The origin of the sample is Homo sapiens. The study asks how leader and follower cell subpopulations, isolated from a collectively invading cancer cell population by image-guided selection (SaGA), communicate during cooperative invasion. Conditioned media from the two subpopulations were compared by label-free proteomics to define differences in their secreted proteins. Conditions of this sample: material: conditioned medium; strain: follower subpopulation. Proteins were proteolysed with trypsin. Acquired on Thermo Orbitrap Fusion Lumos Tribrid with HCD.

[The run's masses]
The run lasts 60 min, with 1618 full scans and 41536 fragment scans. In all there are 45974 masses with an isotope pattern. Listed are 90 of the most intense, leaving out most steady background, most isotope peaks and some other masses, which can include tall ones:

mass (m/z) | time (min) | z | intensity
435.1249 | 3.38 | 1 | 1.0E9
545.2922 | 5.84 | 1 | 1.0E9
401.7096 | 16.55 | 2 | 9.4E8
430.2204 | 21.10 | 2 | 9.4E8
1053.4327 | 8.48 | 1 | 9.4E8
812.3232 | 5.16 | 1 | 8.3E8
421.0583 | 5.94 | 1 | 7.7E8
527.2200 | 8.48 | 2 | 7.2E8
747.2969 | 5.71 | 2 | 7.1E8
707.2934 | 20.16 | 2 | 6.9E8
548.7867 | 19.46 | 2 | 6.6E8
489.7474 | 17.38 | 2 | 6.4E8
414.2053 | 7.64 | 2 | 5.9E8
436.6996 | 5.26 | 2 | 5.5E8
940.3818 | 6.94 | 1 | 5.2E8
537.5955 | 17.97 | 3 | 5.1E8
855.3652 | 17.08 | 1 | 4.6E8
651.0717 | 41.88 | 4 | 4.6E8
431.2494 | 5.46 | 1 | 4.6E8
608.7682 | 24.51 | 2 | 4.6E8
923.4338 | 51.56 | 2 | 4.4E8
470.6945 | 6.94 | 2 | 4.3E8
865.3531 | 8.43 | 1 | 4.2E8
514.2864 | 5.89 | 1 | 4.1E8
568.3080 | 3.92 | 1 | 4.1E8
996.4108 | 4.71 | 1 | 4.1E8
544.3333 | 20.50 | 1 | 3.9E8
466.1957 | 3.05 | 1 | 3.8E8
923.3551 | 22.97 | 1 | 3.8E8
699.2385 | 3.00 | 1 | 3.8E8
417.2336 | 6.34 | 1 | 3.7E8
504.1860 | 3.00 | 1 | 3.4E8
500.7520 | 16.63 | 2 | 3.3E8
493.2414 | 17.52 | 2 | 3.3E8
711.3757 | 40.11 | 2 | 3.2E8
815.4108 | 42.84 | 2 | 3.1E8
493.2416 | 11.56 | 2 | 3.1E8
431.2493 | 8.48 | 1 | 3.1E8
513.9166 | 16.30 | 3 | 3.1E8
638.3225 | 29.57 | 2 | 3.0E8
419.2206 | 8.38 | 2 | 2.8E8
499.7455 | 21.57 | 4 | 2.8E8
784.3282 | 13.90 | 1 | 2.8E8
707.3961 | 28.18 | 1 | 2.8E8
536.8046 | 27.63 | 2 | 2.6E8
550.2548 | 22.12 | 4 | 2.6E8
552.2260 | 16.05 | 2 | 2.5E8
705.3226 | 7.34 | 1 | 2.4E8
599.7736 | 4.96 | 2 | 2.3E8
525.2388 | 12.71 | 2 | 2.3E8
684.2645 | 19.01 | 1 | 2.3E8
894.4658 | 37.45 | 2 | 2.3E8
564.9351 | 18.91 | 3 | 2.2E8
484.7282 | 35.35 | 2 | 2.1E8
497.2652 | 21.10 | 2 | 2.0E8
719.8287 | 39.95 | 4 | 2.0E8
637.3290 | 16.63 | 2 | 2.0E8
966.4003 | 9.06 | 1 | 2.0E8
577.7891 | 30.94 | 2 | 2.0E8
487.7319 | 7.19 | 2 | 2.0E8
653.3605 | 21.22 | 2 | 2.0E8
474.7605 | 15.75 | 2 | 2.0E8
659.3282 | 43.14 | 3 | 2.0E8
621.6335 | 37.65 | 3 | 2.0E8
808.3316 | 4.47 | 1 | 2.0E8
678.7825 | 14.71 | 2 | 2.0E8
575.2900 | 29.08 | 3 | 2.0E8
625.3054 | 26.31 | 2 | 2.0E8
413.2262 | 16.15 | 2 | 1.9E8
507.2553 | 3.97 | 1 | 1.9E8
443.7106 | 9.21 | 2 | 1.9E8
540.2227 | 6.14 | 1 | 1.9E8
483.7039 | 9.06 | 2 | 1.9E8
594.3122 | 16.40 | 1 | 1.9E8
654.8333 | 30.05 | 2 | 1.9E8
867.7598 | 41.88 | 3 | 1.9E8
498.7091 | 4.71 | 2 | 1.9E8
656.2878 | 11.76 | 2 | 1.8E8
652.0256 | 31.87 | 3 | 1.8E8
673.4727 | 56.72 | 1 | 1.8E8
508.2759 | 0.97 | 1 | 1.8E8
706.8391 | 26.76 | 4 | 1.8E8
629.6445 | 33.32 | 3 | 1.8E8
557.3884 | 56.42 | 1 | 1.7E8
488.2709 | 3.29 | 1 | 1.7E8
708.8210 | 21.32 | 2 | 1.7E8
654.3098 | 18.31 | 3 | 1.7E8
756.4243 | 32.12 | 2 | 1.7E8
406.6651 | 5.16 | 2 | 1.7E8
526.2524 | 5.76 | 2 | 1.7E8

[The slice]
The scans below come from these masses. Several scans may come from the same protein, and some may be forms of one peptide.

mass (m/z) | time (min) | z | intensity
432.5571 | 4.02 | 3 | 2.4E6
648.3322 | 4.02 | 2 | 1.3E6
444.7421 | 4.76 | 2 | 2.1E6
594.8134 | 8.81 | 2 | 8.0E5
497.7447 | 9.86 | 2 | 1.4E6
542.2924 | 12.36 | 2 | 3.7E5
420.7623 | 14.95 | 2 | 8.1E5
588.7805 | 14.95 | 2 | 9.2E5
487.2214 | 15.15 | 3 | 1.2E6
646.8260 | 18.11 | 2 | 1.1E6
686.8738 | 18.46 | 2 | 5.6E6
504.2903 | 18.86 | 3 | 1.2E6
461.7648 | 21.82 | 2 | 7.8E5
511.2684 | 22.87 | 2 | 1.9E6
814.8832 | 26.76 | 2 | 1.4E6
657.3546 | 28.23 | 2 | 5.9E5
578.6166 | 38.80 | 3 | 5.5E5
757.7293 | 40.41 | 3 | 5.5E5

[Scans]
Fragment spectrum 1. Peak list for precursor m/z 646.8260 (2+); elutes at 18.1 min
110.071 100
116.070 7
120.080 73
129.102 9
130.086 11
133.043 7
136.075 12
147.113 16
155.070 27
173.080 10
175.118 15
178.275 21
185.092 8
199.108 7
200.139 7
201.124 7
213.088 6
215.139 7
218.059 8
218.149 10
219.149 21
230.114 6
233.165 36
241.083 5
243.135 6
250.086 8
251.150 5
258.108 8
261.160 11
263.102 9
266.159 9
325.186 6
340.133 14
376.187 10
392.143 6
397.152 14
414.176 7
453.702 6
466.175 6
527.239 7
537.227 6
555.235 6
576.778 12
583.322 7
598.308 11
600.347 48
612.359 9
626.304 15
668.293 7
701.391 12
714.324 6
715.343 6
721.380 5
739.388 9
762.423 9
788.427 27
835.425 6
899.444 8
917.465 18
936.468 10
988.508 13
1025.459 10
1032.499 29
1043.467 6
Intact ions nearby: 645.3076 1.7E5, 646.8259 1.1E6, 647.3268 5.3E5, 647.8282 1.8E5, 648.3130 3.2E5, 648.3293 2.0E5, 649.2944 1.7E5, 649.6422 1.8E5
Labelled peaks: y1 175.118, y5 600.347, y6 701.391, y7 788.427, y8 917.465, y9 1032.499, b2 261.160, b3 376.187, y5-NH3 583.322, a2 233.165, internal PVQ 325.186, internal FDE 392.143, F immonium 120.080
Call: IFDESTPVQTR
How sure: secure
From: Jupiter microtubule associated homolog 2 (JPT2, Q9H910)

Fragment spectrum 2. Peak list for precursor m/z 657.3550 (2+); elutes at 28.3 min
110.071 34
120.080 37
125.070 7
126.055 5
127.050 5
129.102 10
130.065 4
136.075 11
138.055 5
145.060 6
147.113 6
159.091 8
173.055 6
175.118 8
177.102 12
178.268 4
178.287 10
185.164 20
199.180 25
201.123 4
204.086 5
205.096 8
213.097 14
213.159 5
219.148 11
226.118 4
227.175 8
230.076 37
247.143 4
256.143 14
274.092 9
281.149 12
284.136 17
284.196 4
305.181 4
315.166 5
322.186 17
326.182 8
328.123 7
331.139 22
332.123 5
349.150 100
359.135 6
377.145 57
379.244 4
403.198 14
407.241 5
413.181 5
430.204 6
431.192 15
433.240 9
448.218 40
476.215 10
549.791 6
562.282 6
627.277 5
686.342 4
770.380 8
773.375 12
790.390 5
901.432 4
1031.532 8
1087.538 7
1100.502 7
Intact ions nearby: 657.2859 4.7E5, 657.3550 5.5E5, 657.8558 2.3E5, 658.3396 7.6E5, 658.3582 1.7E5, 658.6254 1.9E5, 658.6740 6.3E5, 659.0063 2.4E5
Labelled peaks: y2 213.097, y3 326.182, y7 686.342, y8 773.375, y12 1087.538, b2 227.175, b3 284.196, y4-H2O 407.241, a2 199.180, H immonium 110.071
Call: ILGSGISSSSVLHG
How sure: favoured
From: T-complex protein 1 subunit theta (CCT8, P50990), if the peptide is right

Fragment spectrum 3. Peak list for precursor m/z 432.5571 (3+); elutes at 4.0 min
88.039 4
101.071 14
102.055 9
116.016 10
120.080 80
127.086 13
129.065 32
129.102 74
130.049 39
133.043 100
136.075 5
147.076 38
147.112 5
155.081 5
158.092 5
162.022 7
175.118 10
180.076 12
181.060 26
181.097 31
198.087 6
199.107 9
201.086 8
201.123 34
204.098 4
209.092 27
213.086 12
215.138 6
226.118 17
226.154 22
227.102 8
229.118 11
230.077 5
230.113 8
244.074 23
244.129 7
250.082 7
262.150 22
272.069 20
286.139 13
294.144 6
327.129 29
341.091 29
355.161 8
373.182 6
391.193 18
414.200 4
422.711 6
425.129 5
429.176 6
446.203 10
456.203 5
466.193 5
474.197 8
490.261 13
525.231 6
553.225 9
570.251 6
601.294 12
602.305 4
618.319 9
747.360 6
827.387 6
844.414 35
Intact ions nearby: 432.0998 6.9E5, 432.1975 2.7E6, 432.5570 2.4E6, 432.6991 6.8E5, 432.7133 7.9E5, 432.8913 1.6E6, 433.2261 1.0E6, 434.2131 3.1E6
Labelled peaks: y1 175.118, y2 262.150, y3 391.193, y4 490.261, y5 618.319, y6 747.360, y7 844.414, y7^2 422.711, b2 227.102, y1-NH3 158.092, y3-H2O 373.182, y5-NH3 601.294, y7-NH3 827.387, y7-NH3^2 414.200, b2-H2O 209.092, a1 102.055, a2 199.107, Q immonium 101.071
Call: EPPKPEQVESR
How sure: secure
From: Perilipin-3 (PLIN3, O60664)

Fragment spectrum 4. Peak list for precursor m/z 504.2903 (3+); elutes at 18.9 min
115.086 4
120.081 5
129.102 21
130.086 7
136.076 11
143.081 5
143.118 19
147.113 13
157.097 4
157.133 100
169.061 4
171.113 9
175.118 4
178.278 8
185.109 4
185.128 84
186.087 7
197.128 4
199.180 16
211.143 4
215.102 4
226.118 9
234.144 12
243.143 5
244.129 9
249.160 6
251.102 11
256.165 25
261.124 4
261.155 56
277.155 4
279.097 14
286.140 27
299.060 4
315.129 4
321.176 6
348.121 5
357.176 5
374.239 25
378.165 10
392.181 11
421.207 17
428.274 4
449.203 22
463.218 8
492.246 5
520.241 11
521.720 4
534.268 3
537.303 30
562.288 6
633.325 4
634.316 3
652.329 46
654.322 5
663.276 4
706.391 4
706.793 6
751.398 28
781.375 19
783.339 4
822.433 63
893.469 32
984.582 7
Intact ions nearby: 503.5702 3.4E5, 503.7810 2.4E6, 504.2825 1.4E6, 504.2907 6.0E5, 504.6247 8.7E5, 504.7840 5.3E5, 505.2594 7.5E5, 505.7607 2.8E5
Labelled peaks: y1 147.113, y2 234.144, y8^2 428.274, y9 984.582, y13^2 706.391, b2 157.097, y1-NH3 130.086, a2 129.102
Call: VGQEIEVRPGIVSK
How sure: probable
From: Eukaryotic translation initiation factor 2 subunit 3 (EIF2S3, P41091)

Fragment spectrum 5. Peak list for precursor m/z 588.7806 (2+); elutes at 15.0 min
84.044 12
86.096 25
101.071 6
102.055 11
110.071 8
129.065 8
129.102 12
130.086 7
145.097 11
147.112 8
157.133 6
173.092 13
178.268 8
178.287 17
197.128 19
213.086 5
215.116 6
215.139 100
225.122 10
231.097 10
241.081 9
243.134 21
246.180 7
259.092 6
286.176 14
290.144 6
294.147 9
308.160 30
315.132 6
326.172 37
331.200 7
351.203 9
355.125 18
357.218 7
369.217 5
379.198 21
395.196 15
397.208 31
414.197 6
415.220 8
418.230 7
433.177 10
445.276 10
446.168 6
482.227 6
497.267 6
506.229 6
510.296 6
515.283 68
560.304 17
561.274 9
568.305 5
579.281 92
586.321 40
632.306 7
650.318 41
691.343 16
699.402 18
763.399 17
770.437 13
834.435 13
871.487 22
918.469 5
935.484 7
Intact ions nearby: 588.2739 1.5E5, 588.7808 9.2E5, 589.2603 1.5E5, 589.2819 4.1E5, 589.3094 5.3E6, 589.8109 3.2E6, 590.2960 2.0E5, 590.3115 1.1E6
Labelled peaks: y1 147.112, y2 246.180, y4 445.276, y5 560.304, y6 691.343, y8 918.469, b2 259.092, y1-H2O 129.102, y1-NH3 130.086, b2-H2O 241.081, b3-H2O 355.125, a1 102.055, a2 231.097, E-H2O immonium 84.044, L/I immonium 86.096, Q immonium 101.071
Call: EENLMDAQVK
How sure: probable
From: T-complex protein 1 subunit theta (CCT8, P50990)

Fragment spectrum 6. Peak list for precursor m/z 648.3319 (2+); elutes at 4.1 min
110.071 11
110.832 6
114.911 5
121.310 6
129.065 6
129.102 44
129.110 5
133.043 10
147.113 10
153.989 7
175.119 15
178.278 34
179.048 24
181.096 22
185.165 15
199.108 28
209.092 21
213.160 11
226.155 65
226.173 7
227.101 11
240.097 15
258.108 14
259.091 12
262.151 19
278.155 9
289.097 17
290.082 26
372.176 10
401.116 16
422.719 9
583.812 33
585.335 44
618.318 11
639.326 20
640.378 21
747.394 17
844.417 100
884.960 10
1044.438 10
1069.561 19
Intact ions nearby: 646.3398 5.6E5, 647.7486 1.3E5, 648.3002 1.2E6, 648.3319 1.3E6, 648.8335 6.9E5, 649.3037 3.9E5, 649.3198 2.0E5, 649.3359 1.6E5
Same neutral mass as scan 3, in a different charge state and at about the same time. Shared peaks include scan 3's b2, y1, y2, y5, y7 and y7^2.
Labelled peaks: y1 175.119, y2 262.151, y5 618.318, y7 844.417, y7^2 422.719, y9 1069.561, y10^2 583.812, b2 227.101, b2-H2O 209.092, a2 199.108, p-H2O^2 639.326
Call: EPPKPEQVESR
How sure: secure
From: Perilipin-3 (PLIN3, O60664)

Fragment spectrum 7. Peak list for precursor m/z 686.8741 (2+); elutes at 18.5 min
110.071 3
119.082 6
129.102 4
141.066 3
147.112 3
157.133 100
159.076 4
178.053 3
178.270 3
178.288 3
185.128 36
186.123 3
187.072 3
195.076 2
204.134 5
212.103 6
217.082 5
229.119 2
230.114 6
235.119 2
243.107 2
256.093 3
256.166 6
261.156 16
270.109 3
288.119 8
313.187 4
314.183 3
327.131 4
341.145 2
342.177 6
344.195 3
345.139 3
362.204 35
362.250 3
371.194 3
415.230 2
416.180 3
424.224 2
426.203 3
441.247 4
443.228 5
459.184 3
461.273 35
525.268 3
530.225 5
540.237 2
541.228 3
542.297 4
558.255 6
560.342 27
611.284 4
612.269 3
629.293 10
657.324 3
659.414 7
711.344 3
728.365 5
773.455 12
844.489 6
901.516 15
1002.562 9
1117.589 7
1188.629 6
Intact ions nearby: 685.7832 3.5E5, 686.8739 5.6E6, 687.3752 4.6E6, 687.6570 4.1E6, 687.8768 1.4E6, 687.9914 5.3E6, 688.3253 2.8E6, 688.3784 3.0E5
Labelled peaks: y1 147.112, y2 204.134, y3 261.156, y4 362.204, y5 461.273, y6 560.342, y7 659.414, y8 773.455, y9 844.489, y10 901.516, y11 1002.562, y12 1117.589, y13 1188.629, b2 185.128, b3 256.166, b4 371.194, y1-H2O 129.102, y2-H2O 186.123, y4-H2O 344.195, a2 157.133, internal TG-H2O 141.066, internal TG 159.076, internal AD 187.072, internal TGA-H2O 212.103, internal DT 217.082, internal TGA 230.114, internal GAN 243.107, internal ADT-H2O 270.109, internal ADT 288.119, internal NVV 313.187, internal GANV 342.177, internal ADTG 345.139
Call: AIADTGANVVVTGGK
How sure: secure
From: T-complex protein 1 subunit theta (CCT8, P50990)

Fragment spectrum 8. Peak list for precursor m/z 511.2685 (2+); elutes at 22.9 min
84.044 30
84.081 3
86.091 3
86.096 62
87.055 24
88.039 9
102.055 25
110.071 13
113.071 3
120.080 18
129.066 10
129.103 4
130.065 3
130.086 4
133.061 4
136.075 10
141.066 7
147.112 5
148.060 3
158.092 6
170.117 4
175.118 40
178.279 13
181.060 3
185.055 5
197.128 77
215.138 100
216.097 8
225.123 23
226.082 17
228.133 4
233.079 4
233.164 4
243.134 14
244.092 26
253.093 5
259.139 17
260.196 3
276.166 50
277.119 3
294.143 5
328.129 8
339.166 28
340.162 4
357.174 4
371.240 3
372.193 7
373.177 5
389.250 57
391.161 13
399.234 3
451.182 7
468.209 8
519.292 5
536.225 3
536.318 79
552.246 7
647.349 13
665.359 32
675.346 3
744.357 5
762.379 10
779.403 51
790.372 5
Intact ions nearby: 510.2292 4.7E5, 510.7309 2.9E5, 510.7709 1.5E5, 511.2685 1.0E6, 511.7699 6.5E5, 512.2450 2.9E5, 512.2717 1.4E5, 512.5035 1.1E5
Labelled peaks: y1 175.118, y2 276.166, y3 389.250, y4 536.318, y5 665.359, y6 779.403, b2 243.134, b3 357.174, y1-NH3 158.092, y2-NH3 259.139, y3-H2O 371.240, y4-NH3 519.292, y5-H2O 647.349, y6-NH3 762.379, b2-H2O 225.123, b3-H2O 339.166, b4-H2O 468.209, a1 102.055, a2 215.138, internal NE-CO 216.097, internal NE-H2O 226.082, internal LN 228.133, internal NE 244.092, internal EF 277.119, internal NEF 391.161, E-H2O immonium 84.044, L/I immonium 86.096, N immonium 87.055, F immonium 120.080
Call: ELNEFLTR
How sure: secure
From: Small ribosomal subunit protein uS3 (RPS3, P23396)

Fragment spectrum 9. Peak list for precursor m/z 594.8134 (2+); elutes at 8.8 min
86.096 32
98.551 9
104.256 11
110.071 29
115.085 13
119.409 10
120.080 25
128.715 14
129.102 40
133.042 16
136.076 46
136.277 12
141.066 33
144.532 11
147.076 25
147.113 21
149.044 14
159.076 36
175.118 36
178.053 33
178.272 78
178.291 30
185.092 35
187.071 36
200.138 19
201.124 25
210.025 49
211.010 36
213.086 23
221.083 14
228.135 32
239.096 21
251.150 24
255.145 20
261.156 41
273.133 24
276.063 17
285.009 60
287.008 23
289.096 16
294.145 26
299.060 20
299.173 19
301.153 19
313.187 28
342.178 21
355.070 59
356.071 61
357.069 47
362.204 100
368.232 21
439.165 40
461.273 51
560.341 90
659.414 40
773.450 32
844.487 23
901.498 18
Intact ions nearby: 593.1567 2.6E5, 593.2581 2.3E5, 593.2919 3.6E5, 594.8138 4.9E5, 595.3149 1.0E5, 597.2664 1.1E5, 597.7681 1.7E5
Against scan 7, the neutral mass is about 184.12 Da lighter. Shared peaks include that scan's y1, y3, y4, y5, y6, y7, y8 and y9. Moved by the same mass: that scan's b4 to 187.071 (b2 here).
Labelled peaks: y1 147.113, y3 261.156, y4 362.204, y5 461.273, y6 560.341, y7 659.414, y8 773.450, y9 844.487, b2 187.071, y1-H2O 129.102, a2 159.076, internal NVV 313.187, internal GANV 342.178
Call: ADTGANVVVTGGK
How sure: secure
From: T-complex protein 1 subunit theta (CCT8, P50990)

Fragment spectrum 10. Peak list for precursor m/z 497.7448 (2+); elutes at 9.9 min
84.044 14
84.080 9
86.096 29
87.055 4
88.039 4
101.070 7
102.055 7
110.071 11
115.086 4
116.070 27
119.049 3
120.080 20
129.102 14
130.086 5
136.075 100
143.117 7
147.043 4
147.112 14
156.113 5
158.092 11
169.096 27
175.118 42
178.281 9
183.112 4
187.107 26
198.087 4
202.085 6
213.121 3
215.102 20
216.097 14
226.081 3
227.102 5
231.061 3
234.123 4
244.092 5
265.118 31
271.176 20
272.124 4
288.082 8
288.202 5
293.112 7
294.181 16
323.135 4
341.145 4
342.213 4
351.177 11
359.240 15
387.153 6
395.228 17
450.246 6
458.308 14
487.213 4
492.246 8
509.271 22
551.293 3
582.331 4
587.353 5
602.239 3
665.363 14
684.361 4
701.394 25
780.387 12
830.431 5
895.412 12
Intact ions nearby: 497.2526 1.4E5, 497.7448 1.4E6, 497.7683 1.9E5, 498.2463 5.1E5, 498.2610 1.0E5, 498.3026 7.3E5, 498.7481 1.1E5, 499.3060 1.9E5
Labelled peaks: y1 147.112, y2 294.181, y3 395.228, y4 509.271, y6 665.363, y7 780.387, y8 895.412, b2 215.102, b4 387.153, y1-H2O 129.102, y1-NH3 130.086, y4-NH3 492.246, a2 187.107, internal DGV 272.124, internal DDG 288.082, K-NH3 immonium 84.080, N immonium 87.055, D immonium 88.039, F immonium 120.080
Call: VDDGVNTFK
How sure: secure
From: T-complex protein 1 subunit theta (CCT8, P50990)

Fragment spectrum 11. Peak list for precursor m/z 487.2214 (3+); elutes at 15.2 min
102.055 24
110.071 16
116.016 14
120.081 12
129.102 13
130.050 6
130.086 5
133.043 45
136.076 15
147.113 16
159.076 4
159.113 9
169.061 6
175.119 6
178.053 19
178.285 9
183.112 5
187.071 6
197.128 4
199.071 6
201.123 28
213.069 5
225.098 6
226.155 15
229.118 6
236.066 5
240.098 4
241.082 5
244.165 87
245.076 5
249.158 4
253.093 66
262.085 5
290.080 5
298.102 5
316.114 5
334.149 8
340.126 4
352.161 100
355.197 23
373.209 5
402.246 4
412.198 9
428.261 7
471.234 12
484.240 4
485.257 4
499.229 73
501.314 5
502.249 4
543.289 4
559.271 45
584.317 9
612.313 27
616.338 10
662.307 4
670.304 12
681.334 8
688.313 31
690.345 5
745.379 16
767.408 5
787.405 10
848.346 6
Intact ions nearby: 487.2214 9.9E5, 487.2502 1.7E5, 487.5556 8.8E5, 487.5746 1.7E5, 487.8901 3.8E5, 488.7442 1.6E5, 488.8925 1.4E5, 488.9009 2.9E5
Labelled peaks: y1 147.113, y2 244.165, y3 373.209, y4 502.249, y5 559.271, y6 688.313, y7 848.346, b2 253.093, b3 352.161, b4 499.229, b5 612.313, y1-H2O 129.102, y1-NH3 130.086, y2-H2O 226.155, y3-H2O 355.197, y4-H2O 484.240, y6-H2O 670.304, b3-H2O 334.149, a2 225.098, a4 471.234, a5 584.317, internal EG-CO 159.076, internal EG-H2O 169.061, internal EG 187.071, internal C[+57.0215]E-CO 262.085, internal C[+57.0215]E 290.080, internal EGE-H2O 298.102, internal EGE 316.114, E immonium 102.055, H immonium 110.071, F immonium 120.081, C(cam) immonium 133.043
Call: DHVFLC[+57.0215]EGEEPK
How sure: secure
From: Jupiter microtubule associated homolog 2 (JPT2, Q9H910)

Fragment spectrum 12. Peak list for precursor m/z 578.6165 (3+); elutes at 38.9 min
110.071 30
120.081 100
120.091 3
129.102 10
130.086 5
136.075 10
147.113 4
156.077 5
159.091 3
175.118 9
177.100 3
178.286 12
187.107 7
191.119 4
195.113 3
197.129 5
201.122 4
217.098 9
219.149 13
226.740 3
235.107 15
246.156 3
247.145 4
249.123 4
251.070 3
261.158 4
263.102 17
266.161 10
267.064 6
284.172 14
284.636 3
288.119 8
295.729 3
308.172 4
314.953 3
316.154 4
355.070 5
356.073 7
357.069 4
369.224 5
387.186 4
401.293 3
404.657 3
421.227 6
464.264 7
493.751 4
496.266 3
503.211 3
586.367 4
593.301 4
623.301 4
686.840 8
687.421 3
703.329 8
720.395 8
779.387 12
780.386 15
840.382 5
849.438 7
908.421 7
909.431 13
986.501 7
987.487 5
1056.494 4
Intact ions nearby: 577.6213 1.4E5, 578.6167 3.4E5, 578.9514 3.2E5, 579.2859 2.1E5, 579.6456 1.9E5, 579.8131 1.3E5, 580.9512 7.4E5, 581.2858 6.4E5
Labelled peaks: y1 147.113, y2 284.172, y3 421.227, y5 720.395, y6 849.438, y7 986.501, y7^2 493.751, y11^2 686.840, b2 263.102, y1-H2O 129.102, y1-NH3 130.086, y2-H2O 266.161, a2 235.107, internal VT 201.122, internal TDA 288.119, internal AVH 308.172, internal VTDA 387.186, H immonium 110.071, F immonium 120.081, W immonium 159.091
Call: FDVTDAVHEWLHHK
How sure: secure
From: Transforming growth factor beta-2 proprotein (TGFB2, P61812)

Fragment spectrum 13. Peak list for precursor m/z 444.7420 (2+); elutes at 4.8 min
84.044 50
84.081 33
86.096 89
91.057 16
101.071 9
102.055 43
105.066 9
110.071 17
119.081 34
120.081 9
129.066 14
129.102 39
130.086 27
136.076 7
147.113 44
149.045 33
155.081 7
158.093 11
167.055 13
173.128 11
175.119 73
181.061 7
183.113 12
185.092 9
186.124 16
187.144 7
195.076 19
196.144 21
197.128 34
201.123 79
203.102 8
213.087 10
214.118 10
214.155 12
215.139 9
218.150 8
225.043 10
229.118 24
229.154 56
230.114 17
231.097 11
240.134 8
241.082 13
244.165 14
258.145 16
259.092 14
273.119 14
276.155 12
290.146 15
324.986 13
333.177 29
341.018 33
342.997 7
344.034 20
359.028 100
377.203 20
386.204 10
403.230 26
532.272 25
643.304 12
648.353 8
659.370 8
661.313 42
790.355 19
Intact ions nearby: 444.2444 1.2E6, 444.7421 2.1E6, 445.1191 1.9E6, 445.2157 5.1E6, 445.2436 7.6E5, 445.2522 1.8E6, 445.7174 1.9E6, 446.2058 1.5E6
Labelled peaks: y1 147.113, y2 276.155, y3 333.177, y6 659.370, b2 230.114, y1-H2O 129.102, y1-NH3 130.086, y2-H2O 258.145, b2-NH3 213.087, E-H2O immonium 84.044, K-NH3 immonium 84.081, L/I immonium 86.096, Q immonium 101.071, E immonium 102.055
Call: TQNVLGEK
How sure: uncertain
From: Small ribosomal subunit protein uS3 (RPS3, P23396), if the peptide is right

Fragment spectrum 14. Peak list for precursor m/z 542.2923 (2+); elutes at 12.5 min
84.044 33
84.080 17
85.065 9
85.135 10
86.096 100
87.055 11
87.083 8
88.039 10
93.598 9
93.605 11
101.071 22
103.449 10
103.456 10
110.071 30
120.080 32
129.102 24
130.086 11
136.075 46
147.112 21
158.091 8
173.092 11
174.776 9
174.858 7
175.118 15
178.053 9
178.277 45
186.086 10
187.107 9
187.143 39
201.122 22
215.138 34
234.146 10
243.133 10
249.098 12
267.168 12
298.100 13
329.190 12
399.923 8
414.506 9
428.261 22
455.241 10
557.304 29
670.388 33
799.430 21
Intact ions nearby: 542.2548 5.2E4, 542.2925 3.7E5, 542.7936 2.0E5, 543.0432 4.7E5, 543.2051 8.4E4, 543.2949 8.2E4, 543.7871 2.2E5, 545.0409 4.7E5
Labelled peaks: y2 173.092, y3 329.190, y4 428.261, y5 557.304, y6 670.388, y7 799.430, y8-H2O^2 455.241, a2 129.102, E-H2O immonium 84.044, L/I immonium 86.096, Q immonium 101.071
Call: VGQEIEVRPG
How sure: secure
From: Eukaryotic translation initiation factor 2 subunit 3 (EIF2S3, P41091)

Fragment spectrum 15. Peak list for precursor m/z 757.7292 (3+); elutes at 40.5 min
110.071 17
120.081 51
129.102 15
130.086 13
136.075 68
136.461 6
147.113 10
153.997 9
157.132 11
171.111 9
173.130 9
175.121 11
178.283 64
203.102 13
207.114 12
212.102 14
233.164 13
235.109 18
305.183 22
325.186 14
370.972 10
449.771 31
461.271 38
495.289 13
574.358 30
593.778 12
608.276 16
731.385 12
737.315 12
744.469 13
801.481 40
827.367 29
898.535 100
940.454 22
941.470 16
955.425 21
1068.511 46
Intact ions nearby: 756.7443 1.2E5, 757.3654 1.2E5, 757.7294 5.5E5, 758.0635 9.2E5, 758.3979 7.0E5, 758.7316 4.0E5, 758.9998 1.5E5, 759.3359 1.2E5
Labelled peaks: y1 147.113, y3 305.183, y5 461.271, y6 574.358, y8 744.469, y9 801.481, y10 898.535, y10^2 449.771, b7 827.367, b8 940.454, b9 1068.511, y1-H2O 129.102, y1-NH3 130.086, a2 233.164, internal GL 171.111, internal YA-CO 207.114, internal PGG 212.102, internal YA 235.109, internal PGGL 325.186, internal PGGLIG 495.289, H immonium 110.071, F immonium 120.081, Y immonium 136.075
Call: LFAEHNDLQYAAPGGLIGVGTK
How sure: probable
From: Eukaryotic translation initiation factor 2 subunit 3 (EIF2S3, P41091) (or a close relative)

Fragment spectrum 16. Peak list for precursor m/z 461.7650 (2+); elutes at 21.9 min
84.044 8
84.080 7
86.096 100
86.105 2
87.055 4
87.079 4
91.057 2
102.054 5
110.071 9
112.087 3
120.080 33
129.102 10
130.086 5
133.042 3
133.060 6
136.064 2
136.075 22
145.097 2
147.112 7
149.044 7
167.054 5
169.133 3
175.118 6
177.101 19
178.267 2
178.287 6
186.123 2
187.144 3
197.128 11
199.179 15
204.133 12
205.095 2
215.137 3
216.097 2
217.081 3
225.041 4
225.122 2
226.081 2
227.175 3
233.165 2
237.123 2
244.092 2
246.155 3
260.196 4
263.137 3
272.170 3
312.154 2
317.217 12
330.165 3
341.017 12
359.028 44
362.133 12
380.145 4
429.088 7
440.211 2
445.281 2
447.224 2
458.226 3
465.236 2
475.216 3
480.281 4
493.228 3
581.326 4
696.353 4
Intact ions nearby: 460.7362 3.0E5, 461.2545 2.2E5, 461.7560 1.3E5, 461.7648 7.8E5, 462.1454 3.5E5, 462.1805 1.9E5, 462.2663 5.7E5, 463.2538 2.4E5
Labelled peaks: y1 147.112, y2 204.133, y3 317.217, y4 480.281, y5 581.326, y6 696.353, b2 227.175, y1-H2O 129.102, y1-NH3 130.086, y2-H2O 186.123, a2 199.179, internal LDT-H2O 312.154, internal LDT 330.165, internal DTY-H2O 362.133, internal DTY 380.145, internal LDTY 493.228, K-NH3 immonium 84.080, L/I immonium 86.096, Y immonium 136.075
Call: ILDTYLGK
How sure: probable
From: T-complex protein 1 subunit theta (CCT8, P50990)

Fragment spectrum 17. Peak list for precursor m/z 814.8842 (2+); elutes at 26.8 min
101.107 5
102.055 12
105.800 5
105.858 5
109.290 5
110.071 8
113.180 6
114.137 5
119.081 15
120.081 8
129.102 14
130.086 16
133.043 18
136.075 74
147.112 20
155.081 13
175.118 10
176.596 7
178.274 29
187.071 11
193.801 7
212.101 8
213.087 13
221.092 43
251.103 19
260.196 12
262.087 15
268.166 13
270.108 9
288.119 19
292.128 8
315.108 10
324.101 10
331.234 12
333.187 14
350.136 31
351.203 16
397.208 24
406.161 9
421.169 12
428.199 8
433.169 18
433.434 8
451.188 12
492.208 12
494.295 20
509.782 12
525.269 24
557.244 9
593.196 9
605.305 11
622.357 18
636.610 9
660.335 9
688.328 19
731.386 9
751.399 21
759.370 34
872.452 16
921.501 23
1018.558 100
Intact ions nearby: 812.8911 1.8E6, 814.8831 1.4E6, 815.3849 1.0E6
Labelled peaks: y1 147.112, y2 260.196, y3 331.234, y4 494.295, y5 622.357, y6 751.399, y8 921.501, y9 1018.558, y9^2 509.782, b2 221.092, b3 350.136, b4 451.188, y1-H2O 129.102, y1-NH3 130.086, b4-H2O 433.169, b5-H2O 593.196, internal PG 155.081, internal GE 187.071, internal TC[+57.0215] 262.087, internal PGL 268.166, internal GET-H2O 270.108, internal GET 288.119, internal QY 292.128, internal PGLE 397.208, internal EQY 421.169, internal C[+57.0215]PGL 428.199, internal EQYA 492.208, internal PGLEQ 525.269, internal PGLEQY 688.328, K immonium 101.107, E immonium 102.055, C(cam) immonium 133.043, Y immonium 136.075
Call: YGETC[+57.0215]PGLEQYAIK
How sure: secure
From: T-complex protein 1 subunit theta (CCT8, P50990)

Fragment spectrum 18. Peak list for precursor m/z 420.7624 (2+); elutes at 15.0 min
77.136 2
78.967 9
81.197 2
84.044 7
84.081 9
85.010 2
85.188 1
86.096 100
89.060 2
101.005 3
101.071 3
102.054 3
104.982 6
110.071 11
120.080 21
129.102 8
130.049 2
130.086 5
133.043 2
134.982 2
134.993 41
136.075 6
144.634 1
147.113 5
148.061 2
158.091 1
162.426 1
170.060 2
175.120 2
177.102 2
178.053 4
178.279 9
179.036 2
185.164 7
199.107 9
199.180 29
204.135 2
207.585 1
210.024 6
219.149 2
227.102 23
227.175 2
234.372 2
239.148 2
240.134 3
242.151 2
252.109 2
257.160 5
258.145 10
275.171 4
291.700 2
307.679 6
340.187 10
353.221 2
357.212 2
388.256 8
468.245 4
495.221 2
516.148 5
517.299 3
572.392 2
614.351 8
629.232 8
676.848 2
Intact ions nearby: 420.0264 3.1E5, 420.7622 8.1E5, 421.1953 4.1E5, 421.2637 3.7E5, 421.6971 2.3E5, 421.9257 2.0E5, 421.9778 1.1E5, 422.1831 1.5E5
Labelled peaks: y1 147.113, y2 275.171, y3 388.256, y4 517.299, y5 614.351, y5^2 307.679, b2 227.175, y1-H2O 129.102, y1-NH3 130.086, y2-H2O 257.160, y2-NH3 258.145, a2 199.180, internal IPE 340.187, internal PEIQ 468.245, E-H2O immonium 84.044, K-NH3 immonium 84.081, L/I immonium 86.096, Q immonium 101.071, E immonium 102.054
Call: IIPEIQK
How sure: favoured
From: Exportin-2 (CSE1L, P55060) (or a close relative), if the peptide is right

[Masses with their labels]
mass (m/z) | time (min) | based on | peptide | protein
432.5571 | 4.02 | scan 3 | EPPKPEQVESR | PLIN3
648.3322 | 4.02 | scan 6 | EPPKPEQVESR | PLIN3
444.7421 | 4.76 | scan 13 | TQNVLGEK (only a guess) | RPS3, if the peptide is right
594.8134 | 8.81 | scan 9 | ADTGANVVVTGGK | CCT8
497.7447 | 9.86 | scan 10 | VDDGVNTFK | CCT8
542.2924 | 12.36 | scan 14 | VGQEIEVRPG | EIF2S3
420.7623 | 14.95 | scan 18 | IIPEIQK (uncertain) | CSE1L (or a close relative), if the peptide is right
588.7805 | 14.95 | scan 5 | EENLMDAQVK | CCT8
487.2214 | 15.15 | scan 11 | DHVFLC[+57.0215]EGEEPK | JPT2
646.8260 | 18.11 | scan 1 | IFDESTPVQTR | JPT2
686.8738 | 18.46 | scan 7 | AIADTGANVVVTGGK | CCT8
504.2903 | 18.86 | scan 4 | VGQEIEVRPGIVSK | EIF2S3
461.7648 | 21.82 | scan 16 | ILDTYLGK | CCT8
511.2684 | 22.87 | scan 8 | ELNEFLTR | RPS3
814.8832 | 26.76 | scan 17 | YGETC[+57.0215]PGLEQYAIK | CCT8
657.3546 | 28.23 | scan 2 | ILGSGISSSSVLHG (uncertain) | CCT8, if the peptide is right
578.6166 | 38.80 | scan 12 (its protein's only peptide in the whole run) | FDVTDAVHEWLHHK | TGFB2 (rests on one peptide)
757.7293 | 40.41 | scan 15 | LFAEHNDLQYAAPGGLIGVGTK | EIF2S3 (or a close relative)

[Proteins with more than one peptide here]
- Scans 1 and 11: 2 peptides of Jupiter microtubule associated homolog 2 (JPT2, Q9H910). These scans cover residues 71-81 and 113-124 of its 190 residues.
- Scans 4, 14 and 15: 3 peptides of Eukaryotic translation initiation factor 2 subunit 3 (EIF2S3, P41091). These scans cover residues 290-303 and 321-342 of its 472 residues. 1 of the peptides could also come from a close relative.
- Scans 5, 7, 9, 10, 16 and 17: 6 peptides of T-complex protein 1 subunit theta (CCT8, P50990). These scans cover residues 272-296, 392-400, 426-439 and 497-504 of its 548 residues. Scan 2 may belong here too.